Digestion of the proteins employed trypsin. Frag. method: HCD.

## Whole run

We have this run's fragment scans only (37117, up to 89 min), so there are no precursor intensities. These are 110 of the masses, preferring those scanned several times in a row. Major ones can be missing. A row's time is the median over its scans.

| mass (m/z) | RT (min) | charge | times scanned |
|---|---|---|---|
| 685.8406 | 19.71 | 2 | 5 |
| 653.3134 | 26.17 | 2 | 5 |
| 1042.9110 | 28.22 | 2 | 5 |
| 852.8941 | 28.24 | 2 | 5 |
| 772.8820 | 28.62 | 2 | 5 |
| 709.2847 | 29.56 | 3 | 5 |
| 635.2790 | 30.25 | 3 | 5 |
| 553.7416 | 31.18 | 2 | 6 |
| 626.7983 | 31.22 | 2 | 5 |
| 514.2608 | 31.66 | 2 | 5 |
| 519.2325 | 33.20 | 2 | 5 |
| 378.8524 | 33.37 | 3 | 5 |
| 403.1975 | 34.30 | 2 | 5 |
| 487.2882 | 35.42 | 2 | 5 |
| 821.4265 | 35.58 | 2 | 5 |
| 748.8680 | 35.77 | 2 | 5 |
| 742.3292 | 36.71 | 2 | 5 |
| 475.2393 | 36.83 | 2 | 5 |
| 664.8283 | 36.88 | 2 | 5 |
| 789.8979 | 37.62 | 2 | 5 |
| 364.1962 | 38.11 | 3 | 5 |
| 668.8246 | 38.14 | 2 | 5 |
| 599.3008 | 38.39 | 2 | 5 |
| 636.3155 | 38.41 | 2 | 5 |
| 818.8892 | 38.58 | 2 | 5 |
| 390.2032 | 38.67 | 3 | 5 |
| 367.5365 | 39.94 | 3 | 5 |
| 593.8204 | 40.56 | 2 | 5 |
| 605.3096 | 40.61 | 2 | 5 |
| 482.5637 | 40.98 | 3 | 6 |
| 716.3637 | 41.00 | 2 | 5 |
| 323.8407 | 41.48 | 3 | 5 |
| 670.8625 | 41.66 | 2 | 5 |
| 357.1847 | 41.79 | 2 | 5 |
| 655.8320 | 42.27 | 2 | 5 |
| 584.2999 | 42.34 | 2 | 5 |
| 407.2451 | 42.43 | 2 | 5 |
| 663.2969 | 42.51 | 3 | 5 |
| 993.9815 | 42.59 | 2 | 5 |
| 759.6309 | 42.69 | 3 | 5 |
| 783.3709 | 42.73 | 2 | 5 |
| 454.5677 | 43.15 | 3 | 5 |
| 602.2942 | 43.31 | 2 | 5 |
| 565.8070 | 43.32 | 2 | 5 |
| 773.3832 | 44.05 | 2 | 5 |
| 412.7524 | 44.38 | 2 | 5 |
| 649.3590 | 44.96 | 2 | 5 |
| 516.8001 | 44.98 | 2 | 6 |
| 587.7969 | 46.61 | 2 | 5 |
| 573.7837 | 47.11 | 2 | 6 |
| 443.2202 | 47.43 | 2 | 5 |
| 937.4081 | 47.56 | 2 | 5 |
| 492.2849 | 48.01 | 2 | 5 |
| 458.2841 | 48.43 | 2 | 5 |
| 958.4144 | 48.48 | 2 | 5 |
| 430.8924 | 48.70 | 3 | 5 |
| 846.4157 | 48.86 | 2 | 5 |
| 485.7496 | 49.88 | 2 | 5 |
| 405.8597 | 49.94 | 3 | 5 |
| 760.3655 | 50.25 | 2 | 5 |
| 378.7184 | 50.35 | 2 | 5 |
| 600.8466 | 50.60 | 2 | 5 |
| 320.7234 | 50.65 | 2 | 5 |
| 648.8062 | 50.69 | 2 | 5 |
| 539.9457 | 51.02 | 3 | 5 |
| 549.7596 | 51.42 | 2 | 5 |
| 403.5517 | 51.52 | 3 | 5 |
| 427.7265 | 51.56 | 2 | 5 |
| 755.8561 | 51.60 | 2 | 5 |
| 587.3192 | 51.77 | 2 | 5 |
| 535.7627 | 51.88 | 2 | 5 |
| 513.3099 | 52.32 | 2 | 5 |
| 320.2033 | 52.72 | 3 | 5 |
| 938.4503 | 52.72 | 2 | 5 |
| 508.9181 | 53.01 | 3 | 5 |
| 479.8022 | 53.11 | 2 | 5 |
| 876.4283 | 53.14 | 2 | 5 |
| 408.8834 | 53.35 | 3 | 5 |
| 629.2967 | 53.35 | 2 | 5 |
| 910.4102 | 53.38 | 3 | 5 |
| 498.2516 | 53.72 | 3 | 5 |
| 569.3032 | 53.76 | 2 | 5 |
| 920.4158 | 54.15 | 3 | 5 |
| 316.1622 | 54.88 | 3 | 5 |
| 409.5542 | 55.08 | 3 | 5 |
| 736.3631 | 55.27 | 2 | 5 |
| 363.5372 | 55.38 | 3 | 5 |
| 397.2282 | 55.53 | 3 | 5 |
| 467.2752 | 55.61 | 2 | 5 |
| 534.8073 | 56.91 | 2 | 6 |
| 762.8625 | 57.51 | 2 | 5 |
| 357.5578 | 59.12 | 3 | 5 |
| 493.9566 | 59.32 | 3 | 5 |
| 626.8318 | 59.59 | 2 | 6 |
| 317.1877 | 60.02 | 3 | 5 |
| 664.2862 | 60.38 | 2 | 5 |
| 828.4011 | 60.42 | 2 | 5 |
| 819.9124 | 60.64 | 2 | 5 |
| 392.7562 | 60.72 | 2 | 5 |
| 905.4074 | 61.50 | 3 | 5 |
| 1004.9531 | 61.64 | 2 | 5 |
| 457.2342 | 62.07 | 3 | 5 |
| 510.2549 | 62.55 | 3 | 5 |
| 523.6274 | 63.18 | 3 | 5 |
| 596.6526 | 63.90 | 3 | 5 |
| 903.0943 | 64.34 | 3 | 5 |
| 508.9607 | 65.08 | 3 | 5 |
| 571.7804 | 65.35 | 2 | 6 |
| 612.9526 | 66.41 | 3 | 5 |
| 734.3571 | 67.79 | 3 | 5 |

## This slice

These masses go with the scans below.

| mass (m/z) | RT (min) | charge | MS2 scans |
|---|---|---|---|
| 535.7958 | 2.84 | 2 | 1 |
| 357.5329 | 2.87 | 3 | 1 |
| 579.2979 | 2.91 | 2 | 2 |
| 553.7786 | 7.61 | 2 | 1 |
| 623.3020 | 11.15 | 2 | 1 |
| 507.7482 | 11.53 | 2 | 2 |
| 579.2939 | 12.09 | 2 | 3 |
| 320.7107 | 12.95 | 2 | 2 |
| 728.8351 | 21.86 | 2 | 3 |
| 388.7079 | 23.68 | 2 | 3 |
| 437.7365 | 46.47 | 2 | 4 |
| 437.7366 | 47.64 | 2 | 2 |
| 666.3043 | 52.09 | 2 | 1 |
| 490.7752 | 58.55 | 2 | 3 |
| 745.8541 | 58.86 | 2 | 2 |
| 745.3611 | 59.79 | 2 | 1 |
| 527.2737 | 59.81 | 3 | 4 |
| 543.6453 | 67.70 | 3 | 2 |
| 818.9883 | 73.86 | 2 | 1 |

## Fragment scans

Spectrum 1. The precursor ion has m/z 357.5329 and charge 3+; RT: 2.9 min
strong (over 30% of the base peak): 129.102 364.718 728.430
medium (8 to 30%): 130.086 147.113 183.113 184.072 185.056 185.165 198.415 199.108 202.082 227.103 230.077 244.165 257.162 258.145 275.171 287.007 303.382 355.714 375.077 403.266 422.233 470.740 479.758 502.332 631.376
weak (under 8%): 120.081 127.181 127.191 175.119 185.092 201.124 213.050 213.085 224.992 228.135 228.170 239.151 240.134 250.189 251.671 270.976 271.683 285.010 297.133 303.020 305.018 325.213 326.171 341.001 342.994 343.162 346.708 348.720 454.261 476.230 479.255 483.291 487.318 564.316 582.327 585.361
Proposed peptide: INDPEVKQK, high
Interpreted peaks:
147.113,y1
275.171,y2
403.266,y3
502.332,y4
251.671,y4^2
631.376,y5
728.430,y6
364.718,y6^2
422.233,y7^2
479.255,y8^2
228.135,b2
343.162,b3
129.102,y1-H2O
130.086,y1-NH3
257.162,y2-H2O
258.145,y2-NH3
355.714,y6-H2O^2
470.740,y8-NH3^2
185.092,int DP-CO
199.108,int PE-CO
202.082,int ND-CO
213.085,int DP
227.103,int PE
228.170,int VK
230.077,int ND
326.171,int PEV
582.327,int PEVKQ

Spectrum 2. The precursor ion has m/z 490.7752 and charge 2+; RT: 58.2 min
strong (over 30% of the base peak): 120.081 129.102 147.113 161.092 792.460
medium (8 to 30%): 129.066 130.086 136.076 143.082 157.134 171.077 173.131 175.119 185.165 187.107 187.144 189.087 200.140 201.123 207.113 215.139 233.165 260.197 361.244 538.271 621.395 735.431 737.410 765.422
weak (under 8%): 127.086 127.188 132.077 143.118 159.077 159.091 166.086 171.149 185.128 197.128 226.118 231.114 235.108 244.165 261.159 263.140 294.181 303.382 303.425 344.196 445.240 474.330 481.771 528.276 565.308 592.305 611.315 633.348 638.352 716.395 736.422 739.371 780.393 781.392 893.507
Proposed peptide: STGNFLTLK, high
Interpreted peaks:
147.113,y1
260.197,y2
361.244,y3
474.330,y4
621.395,y5
792.460,y7
893.507,y8
189.087,b2
129.102,y1-H2O
130.086,y1-NH3
171.077,b2-H2O
161.092,a2
481.771,precursor-H2O^2
120.081,immonium F

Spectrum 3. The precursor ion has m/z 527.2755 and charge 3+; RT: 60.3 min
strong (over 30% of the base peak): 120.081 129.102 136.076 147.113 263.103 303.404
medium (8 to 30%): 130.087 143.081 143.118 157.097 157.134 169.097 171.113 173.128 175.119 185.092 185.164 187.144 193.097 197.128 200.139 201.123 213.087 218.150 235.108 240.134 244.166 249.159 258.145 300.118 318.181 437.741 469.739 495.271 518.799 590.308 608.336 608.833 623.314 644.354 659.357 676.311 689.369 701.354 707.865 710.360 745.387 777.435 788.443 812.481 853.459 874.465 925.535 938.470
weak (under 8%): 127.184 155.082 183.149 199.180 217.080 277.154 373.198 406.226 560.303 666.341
Proposed peptide: FDTPDSKVNVLSEK via the M+1 peak, medium
Interpreted peaks:
147.113,y1
689.369,y6
788.443,y7
608.336,y11^2
263.103,b2
129.102,y1-H2O
130.087,y1-NH3
258.145,y2-H2O
707.865,y13-NH3^2
235.108,a2
300.118,int PDS
120.081,immonium F
608.833,y11^2 13C

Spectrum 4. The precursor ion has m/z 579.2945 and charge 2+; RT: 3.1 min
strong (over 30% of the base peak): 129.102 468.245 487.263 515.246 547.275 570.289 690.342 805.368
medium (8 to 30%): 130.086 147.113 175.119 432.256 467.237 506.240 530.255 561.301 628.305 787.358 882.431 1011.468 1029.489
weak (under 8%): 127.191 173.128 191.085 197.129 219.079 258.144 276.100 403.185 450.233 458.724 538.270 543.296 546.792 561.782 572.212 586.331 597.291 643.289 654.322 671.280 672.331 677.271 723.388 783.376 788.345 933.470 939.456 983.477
Proposed peptide: (pyro)-QLKDEEREK, high
Interpreted peaks:
147.113,y1
432.256,y3
561.301,y4
690.342,y5
805.368,y6
403.185,y6^2
933.470,y7
467.237,y7^2
468.245,b4
597.291,b5
882.431,b7
1011.468,b8
506.240,b8^2
129.102,y1-H2O
130.086,y1-NH3
258.144,y2-H2O
672.331,y5-H2O
787.358,y6-H2O
788.345,y6-NH3
458.724,y7-NH3^2
450.233,b4-H2O
197.129,a2
983.477,a8
570.289,precursor-H2O^2

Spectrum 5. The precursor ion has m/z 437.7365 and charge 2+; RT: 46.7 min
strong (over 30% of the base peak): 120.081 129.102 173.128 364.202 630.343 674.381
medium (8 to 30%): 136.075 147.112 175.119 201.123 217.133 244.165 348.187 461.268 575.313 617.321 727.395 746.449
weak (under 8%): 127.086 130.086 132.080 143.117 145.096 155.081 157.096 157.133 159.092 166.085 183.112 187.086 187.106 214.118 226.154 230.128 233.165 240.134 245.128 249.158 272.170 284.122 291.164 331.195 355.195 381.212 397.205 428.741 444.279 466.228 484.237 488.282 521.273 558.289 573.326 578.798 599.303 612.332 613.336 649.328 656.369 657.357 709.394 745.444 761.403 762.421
Proposed peptide: FPGELSPK, high
Interpreted peaks:
147.112,y1
244.165,y2
331.195,y3
444.279,y4
573.326,y5
630.343,y6
727.395,y7
364.202,y7^2
245.128,b2
129.102,y1-H2O
130.086,y1-NH3
226.154,y2-H2O
612.332,y6-H2O
355.195,y7-H2O^2
217.133,a2
127.086,int PG-CO
155.081,int PG
173.128,int LS-CO
183.112,int LS-H2O
201.123,int LS
284.122,int PGE
397.205,int PGEL
484.237,int PGELS
120.081,immonium F

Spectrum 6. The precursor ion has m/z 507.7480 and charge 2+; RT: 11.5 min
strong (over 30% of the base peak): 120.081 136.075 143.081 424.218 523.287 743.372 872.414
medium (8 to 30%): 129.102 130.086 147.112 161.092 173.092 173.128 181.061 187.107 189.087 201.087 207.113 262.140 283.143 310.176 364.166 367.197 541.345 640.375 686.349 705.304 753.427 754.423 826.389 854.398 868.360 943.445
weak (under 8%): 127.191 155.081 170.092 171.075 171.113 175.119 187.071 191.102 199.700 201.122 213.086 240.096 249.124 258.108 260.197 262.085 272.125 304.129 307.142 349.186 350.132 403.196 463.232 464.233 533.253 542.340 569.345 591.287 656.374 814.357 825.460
Proposed peptide: AAEGYVGGYK, high
Interpreted peaks:
147.112,y1
310.176,y2
367.197,y3
424.218,y4
523.287,y5
686.349,y6
743.372,y7
872.414,y8
943.445,y9
143.081,b2
272.125,b3
129.102,y1-H2O
130.086,y1-NH3
349.186,y3-H2O
854.398,y8-H2O
173.092,int AE-CO
187.071,int EG
201.087,int AE
240.096,int AEG-H2O
258.108,int AEG
350.132,int EGY
136.075,immonium Y

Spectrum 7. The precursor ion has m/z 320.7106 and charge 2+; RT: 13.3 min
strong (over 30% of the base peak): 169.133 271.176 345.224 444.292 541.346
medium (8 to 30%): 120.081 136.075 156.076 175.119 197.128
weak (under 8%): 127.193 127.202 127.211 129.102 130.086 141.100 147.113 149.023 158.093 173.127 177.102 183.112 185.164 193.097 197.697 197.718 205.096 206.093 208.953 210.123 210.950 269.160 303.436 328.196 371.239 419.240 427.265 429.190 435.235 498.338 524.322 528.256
Proposed peptide: no peptide assigned

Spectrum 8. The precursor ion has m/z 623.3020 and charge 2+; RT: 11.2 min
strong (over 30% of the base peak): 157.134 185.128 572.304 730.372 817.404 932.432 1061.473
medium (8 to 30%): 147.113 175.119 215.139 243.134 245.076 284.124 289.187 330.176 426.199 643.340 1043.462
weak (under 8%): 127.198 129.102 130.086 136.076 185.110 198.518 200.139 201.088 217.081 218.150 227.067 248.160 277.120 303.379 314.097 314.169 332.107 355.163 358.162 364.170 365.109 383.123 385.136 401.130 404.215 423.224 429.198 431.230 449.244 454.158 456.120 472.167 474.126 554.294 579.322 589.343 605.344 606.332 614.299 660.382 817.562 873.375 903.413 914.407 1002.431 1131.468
Proposed peptide: ALEDSSAPADAAK, high
Interpreted peaks:
147.113,y1
218.150,y2
289.187,y3
404.215,y4
572.304,y6
643.340,y7
730.372,y8
817.404,y9
932.432,y10
1061.473,y11
185.128,b2
314.169,b3
429.198,b4
129.102,y1-H2O
130.086,y1-NH3
200.139,y2-H2O
554.294,y6-H2O
1043.462,y11-H2O
157.134,a2
614.299,precursor-H2O^2
215.139,int LE-CO
217.081,int ED-CO
227.067,int ED-H2O
243.134,int LE
245.076,int ED
284.124,int PAD
314.097,int EDS-H2O
332.107,int EDS
355.163,int APAD
358.162,int LED
426.199,int PADAA

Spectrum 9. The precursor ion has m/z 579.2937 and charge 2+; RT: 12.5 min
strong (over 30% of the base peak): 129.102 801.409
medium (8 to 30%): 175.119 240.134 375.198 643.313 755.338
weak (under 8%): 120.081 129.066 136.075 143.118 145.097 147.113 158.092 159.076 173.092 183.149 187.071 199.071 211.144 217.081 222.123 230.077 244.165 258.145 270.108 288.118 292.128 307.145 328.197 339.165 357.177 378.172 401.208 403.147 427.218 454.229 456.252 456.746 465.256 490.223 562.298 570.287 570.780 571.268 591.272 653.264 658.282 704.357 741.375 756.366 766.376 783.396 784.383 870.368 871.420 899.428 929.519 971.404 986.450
Proposed peptide: (ac)-GEKPLTDAER, high
Interpreted peaks:
175.119,y1
375.198,y3
490.223,y4
591.272,y5
704.357,y6
801.409,y7
401.208,y7^2
465.256,y8^2
357.177,b3
454.229,b4
158.092,y1-NH3
784.383,y7-NH3
456.252,y8-H2O^2
456.746,y8-NH3^2
339.165,b3-H2O
570.287,precursor-H2O^2
570.780,precursor-NH3^2
159.076,int DA-CO
183.149,int PL-CO
187.071,int DA
199.071,int TD-H2O
211.144,int PL
217.081,int TD
240.134,int EK-H2O
258.145,int EK
270.108,int TDA-H2O
288.118,int TDA
427.218,int PLTD

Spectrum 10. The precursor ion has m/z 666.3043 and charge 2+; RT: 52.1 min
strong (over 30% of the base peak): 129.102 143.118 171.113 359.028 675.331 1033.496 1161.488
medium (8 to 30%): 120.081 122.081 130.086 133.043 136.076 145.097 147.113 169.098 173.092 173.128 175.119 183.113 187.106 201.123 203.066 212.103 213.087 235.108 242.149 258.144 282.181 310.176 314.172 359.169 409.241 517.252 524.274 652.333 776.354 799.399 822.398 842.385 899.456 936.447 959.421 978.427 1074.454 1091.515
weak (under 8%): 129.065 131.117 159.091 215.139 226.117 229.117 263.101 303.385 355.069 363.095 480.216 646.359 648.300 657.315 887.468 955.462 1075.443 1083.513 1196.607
Proposed peptide: GISDC(cam)FQDVYK, high
Interpreted peaks:
147.113,y1
310.176,y2
409.241,y3
524.274,y4
652.333,y5
799.399,y6
959.421,y7
480.216,y7^2
1074.454,y8
1161.488,y9
171.113,b2
258.144,b3
129.102,y1-H2O
130.086,y1-NH3
143.118,a2
363.095,int SDC(cam)
120.081,immonium F
133.043,immonium C(cam)
136.076,immonium Y

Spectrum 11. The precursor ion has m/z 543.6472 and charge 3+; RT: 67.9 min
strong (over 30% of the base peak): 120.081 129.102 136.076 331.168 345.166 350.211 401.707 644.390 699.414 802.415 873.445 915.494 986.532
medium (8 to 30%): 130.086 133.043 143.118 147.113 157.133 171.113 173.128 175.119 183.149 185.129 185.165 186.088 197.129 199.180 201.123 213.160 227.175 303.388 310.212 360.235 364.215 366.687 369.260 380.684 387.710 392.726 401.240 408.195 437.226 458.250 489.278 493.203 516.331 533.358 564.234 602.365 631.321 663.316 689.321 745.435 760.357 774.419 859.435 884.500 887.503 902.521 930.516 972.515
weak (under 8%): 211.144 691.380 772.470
Proposed peptide: RLVFQTGQPIEGKR, high
Interpreted peaks:
175.119,y1
360.235,y3
489.278,y4
602.365,y5
699.414,y6
350.211,y6^2
884.500,y8
369.260,b3
516.331,b4
644.390,b5
745.435,b6
930.516,b8
364.215,b6-H2O^2
392.726,b7-H2O^2
902.521,a8
120.081,immonium F

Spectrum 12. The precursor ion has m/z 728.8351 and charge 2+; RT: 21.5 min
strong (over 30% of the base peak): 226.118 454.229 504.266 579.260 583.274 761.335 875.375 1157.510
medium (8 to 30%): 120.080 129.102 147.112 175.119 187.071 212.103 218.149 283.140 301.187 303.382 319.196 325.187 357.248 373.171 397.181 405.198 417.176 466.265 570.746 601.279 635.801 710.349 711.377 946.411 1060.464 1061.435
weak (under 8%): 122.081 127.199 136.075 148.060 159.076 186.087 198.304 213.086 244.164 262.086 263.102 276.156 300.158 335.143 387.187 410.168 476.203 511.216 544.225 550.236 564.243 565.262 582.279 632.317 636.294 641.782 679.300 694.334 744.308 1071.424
Proposed peptide: GELPNANPNSQC(cam)R, high
Interpreted peaks:
175.119,y1
335.143,y2
550.236,y4
761.335,y6
875.375,y7
946.411,y8
1060.464,y9
1157.510,y10
579.260,y10^2
635.801,y11^2
187.071,b2
300.158,b3
582.279,b6
744.308,y6-NH3
570.746,y10-NH3^2
565.262,b6-NH3
679.300,b7-NH3
159.076,a2
186.087,int NA
212.103,int PN
283.140,int PNA
325.187,int LPN
397.181,int PNAN
454.229,int ELPN

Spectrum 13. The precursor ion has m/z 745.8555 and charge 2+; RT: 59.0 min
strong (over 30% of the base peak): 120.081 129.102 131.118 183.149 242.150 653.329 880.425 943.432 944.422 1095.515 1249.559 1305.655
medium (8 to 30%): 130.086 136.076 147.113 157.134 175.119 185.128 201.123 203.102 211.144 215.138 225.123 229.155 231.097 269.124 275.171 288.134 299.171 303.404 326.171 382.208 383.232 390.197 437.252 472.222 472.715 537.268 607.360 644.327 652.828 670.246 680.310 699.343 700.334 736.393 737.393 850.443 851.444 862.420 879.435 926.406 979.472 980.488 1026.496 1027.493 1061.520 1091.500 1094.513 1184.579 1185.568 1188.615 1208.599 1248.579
Proposed peptide: LQGTFPM(ox)YFN(deam)GAK, fairly high
Interpreted peaks:
147.113,y1
275.171,y3
390.197,y4
537.268,y5
700.334,y6
944.422,y8
472.715,y8^2
1091.500,y9
1249.559,y11
242.150,b2
299.171,b3
129.102,y1-H2O
130.086,y1-NH3
201.123,y2-NH3
880.425,y8-CH4SO
1027.493,y9-CH4SO
1185.568,y11-CH4SO
680.310,y12-H2O^2
225.123,b2-NH3
382.208,b4-H2O
120.081,immonium F
136.076,immonium Y

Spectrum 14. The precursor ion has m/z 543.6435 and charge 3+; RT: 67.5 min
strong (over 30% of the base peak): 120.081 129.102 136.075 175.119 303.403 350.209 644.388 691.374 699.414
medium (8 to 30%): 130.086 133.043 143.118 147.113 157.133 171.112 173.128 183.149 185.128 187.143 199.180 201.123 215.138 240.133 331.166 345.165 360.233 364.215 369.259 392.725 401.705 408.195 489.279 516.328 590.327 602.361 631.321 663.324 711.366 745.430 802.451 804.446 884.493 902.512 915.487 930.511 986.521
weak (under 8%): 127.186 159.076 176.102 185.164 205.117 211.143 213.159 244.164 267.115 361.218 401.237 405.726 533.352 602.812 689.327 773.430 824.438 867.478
Same precursor as scan 11 and at about the same time. Shared peaks include that scan's b8, y1, y3, y4, y5, y6, y6^2 and y8.
Proposed peptide: RLVFQTGQPIEGKR, high
Interpreted peaks:
175.119,y1
360.233,y3
489.279,y4
602.361,y5
699.414,y6
350.209,y6^2
884.493,y8
369.259,b3
516.328,b4
644.388,b5
745.430,b6
802.451,b7
930.511,b8
405.726,y7-NH3^2
364.215,b6-H2O^2
392.725,b7-H2O^2
902.512,a8
159.076,int TG
183.149,int PI-CO
185.164,int LV-CO
211.143,int PI
213.159,int LV
120.081,immonium F

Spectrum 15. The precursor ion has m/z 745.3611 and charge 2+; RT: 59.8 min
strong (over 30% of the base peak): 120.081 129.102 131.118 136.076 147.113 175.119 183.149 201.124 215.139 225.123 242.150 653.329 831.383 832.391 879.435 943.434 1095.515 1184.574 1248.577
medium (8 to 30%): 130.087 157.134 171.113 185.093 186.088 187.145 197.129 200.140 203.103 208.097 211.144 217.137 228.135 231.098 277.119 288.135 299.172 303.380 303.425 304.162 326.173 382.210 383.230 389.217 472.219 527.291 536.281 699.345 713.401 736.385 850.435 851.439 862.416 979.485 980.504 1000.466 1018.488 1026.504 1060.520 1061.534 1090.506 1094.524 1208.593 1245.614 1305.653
Against scan 13, the neutral mass is about 0.99 Da lighter. The peaks in common include that scan's b2, b3 and y1. Shifted by that mass, divided by the ion's charge: that scan's y4 to 389.217, y5 to 536.281, y6 to 699.345, y8 to 943.434, y8^2 to 472.219.
Proposed peptide: LQGTFPM(ox)YFNGAK, high
Interpreted peaks:
147.113,y1
389.217,y4
536.281,y5
699.345,y6
943.434,y8
472.219,y8^2
1090.506,y9
1248.577,y11
242.150,b2
299.172,b3
129.102,y1-H2O
130.087,y1-NH3
200.140,y2-H2O
201.124,y2-NH3
879.435,y8-CH4SO
1026.504,y9-CH4SO
1184.574,y11-CH4SO
225.123,b2-NH3
382.210,b4-H2O
120.081,immonium F
136.076,immonium Y

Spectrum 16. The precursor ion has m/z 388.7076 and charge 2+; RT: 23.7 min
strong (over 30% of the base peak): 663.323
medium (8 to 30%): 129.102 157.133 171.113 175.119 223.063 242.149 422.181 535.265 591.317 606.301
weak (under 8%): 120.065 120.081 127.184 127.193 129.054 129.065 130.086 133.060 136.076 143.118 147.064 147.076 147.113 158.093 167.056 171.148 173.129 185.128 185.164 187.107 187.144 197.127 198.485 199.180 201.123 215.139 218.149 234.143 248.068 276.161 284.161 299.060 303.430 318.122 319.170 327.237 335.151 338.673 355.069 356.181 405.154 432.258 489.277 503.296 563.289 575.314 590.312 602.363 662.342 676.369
Proposed peptide: IGAISC(cam)R, high
Interpreted peaks:
175.119,y1
335.151,y2
422.181,y3
535.265,y4
606.301,y5
663.323,y6
171.113,b2
242.149,b3
158.093,y1-NH3
318.122,y2-NH3
405.154,y3-NH3
143.118,a2
129.065,int GA
157.133,int AI-CO
173.129,int IS-CO
185.128,int AI
201.123,int IS
248.068,int SC(cam)

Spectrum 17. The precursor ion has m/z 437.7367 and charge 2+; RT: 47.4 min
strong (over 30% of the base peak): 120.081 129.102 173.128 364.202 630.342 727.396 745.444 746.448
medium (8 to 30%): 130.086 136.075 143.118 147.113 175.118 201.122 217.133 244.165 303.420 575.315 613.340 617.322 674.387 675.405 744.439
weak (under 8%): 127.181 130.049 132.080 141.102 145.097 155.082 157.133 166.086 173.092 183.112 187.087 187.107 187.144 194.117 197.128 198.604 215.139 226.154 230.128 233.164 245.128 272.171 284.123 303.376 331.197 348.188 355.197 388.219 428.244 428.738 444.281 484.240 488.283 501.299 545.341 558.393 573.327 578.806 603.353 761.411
Same precursor as scan 5. Shared peaks include scan 5's y1, y2, y3, y4, y5, y6, y7 and y7^2.
Proposed peptide: FPGELSPK, high
Interpreted peaks:
147.113,y1
244.165,y2
331.197,y3
444.281,y4
573.327,y5
630.342,y6
727.396,y7
364.202,y7^2
245.128,b2
129.102,y1-H2O
130.086,y1-NH3
226.154,y2-H2O
355.197,y7-H2O^2
217.133,a2
284.123,int PGE
484.240,int PGELS
120.081,immonium F

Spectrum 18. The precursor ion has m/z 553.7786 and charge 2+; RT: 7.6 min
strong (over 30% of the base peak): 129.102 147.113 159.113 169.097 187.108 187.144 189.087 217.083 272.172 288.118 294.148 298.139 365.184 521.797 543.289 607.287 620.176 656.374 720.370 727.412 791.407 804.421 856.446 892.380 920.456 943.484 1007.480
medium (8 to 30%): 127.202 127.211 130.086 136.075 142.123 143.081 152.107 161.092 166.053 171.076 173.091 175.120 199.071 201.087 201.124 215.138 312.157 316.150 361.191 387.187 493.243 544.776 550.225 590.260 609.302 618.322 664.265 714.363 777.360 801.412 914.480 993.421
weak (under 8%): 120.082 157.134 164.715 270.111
Proposed peptide: VSEALNQAM(ox)K, high
Interpreted peaks:
147.113,y1
294.148,y2
365.184,y3
493.243,y4
607.287,y5
720.370,y6
791.407,y7
920.456,y8
1007.480,y9
187.108,b2
316.150,b3
387.187,b4
129.102,y1-H2O
130.086,y1-NH3
543.289,y5-CH4SO
590.260,y5-NH3
656.374,y6-CH4SO
727.412,y7-CH4SO
856.446,y8-CH4SO
943.484,y9-CH4SO
169.097,b2-H2O
298.139,b3-H2O
159.113,a2
544.776,precursor-H2O^2
173.091,int EA-CO
189.087,int SE-CO
199.071,int SE-H2O
201.087,int EA
217.083,int SE
270.111,int SEA-H2O
288.118,int SEA

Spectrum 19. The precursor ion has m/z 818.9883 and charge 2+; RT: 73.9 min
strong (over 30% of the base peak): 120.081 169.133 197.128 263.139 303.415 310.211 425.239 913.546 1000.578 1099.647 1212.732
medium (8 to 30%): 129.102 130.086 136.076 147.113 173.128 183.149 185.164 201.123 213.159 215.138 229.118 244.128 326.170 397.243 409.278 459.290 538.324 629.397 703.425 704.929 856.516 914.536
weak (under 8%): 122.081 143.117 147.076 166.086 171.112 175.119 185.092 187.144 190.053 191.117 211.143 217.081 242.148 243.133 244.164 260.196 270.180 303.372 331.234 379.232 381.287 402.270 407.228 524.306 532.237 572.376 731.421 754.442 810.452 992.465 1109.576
Proposed peptide: DLPVLVSGNIGLGAALK, high
Interpreted peaks:
147.113,y1
260.196,y2
331.234,y3
402.270,y4
459.290,y5
572.376,y6
629.397,y7
856.516,y9
913.546,y10
1000.578,y11
1099.647,y12
1212.732,y13
704.929,y15^2
229.118,b2
326.170,b3
425.239,b4
538.324,b5
129.102,y1-H2O
130.086,y1-NH3
407.228,b4-H2O
201.123,a2
397.243,a4
143.117,int IG-CO
169.133,int PV-CO
171.112,int IG
183.149,int LP-CO
185.164,int VL-CO
197.128,int PV
211.143,int LP
213.159,int VL
242.148,int LGA
244.128,int VSG
310.211,int LPV
409.278,int PVLV

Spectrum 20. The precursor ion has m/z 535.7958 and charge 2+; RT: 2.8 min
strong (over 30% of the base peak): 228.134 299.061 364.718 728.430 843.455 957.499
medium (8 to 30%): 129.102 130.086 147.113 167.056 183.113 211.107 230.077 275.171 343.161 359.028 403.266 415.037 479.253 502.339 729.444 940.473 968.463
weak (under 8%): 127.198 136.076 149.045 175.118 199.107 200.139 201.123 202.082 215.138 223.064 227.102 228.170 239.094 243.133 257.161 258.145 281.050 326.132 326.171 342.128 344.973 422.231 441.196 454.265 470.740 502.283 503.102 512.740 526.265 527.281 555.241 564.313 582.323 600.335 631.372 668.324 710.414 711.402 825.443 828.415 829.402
Same neutral mass as scan 1, in a different charge state and at about the same time. Shared peaks include scan 1's y2, y3, y4, y5, y6, y6^2, y7^2 and y8^2.
Proposed peptide: INDPEVKQK, high
Interpreted peaks:
147.113,y1
275.171,y2
403.266,y3
502.339,y4
631.372,y5
728.430,y6
364.718,y6^2
843.455,y7
422.231,y7^2
957.499,y8
479.253,y8^2
228.134,b2
343.161,b3
668.324,b6
129.102,y1-H2O
130.086,y1-NH3
257.161,y2-H2O
258.145,y2-NH3
710.414,y6-H2O
711.402,y6-NH3
825.443,y7-H2O
940.473,y8-NH3
470.740,y8-NH3^2
211.107,b2-NH3
326.132,b3-NH3
200.139,a2
527.281,precursor-NH3^2
199.107,int PE-CO
202.082,int ND-CO
227.102,int PE
228.170,int VK
230.077,int ND
326.171,int PEV
342.128,int DPE
441.196,int DPEV
454.265,int PEVK
582.323,int PEVKQ

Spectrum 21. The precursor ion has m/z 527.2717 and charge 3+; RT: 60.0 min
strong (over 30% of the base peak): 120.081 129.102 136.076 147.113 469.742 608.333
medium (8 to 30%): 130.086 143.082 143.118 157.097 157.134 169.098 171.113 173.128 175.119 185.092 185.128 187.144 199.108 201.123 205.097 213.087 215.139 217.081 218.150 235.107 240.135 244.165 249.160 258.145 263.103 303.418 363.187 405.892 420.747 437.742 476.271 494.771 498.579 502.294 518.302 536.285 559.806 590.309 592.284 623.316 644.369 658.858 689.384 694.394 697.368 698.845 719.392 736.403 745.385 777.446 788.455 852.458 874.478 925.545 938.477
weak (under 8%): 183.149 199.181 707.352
Proposed peptide: FDTPDSKVNVLSEK via the M+1 peak, high
Interpreted peaks:
147.113,y1
363.187,y3
476.271,y4
689.384,y6
788.455,y7
502.294,y9^2
559.806,y10^2
608.333,y11^2
405.892,y11^3
658.858,y12^2
263.103,b2
129.102,y1-H2O
130.086,y1-NH3
258.145,y2-H2O
235.107,a2
120.081,immonium F

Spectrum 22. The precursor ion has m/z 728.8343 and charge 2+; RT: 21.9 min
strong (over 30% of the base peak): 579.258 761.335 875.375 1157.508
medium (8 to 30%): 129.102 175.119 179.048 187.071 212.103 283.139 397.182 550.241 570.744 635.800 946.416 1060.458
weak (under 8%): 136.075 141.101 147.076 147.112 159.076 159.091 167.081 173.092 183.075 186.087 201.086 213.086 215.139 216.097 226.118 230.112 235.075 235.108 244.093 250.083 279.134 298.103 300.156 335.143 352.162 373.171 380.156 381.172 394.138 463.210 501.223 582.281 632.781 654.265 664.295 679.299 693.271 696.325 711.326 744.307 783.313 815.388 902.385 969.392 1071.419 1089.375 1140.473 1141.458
The same precursor as scan 12 and at about the same time. The peaks in common include scan 12's y4, y6, y7, y8, y9, y10, y10^2 and y11^2.
Proposed peptide: GELPNANPNSQC(cam)R, high
Interpreted peaks:
175.119,y1
463.210,y3
550.241,y4
761.335,y6
381.172,y6^2
875.375,y7
946.416,y8
1060.458,y9
1157.508,y10
579.258,y10^2
635.800,y11^2
187.071,b2
300.156,b3
582.281,b6
696.325,b7
744.307,y6-NH3
1140.473,y10-NH3
570.744,y10-NH3^2
679.299,b7-NH3
159.076,a2
186.087,int NA
212.103,int PN
216.097,int SQ
283.139,int PNA
397.182,int PNAN

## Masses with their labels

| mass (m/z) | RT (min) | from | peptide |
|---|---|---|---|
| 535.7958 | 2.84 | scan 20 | INDPEVKQK |
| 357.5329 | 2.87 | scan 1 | INDPEVKQK |
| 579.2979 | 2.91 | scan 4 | (pyro)-QLKDEEREK |
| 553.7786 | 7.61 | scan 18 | VSEALNQAM(ox)K |
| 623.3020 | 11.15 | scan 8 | ALEDSSAPADAAK |
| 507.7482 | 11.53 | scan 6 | AAEGYVGGYK |
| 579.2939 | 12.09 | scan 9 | (ac)-GEKPLTDAER |
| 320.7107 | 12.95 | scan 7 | unlabelled |
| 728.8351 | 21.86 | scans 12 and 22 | GELPNANPNSQC(cam)R |
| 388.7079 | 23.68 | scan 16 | IGAISC(cam)R |
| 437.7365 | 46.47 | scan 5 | FPGELSPK |
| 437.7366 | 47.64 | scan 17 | FPGELSPK |
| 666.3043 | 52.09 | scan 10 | GISDC(cam)FQDVYK |
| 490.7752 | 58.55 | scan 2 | STGNFLTLK |
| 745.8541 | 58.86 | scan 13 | LQGTFPM(ox)YFN(deam)GAK |
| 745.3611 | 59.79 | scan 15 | LQGTFPM(ox)YFNGAK |
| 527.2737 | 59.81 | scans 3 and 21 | FDTPDSKVNVLSEK via the M+1 peak |
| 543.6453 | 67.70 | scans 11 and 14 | RLVFQTGQPIEGKR |
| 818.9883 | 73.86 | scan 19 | DLPVLVSGNIGLGAALK |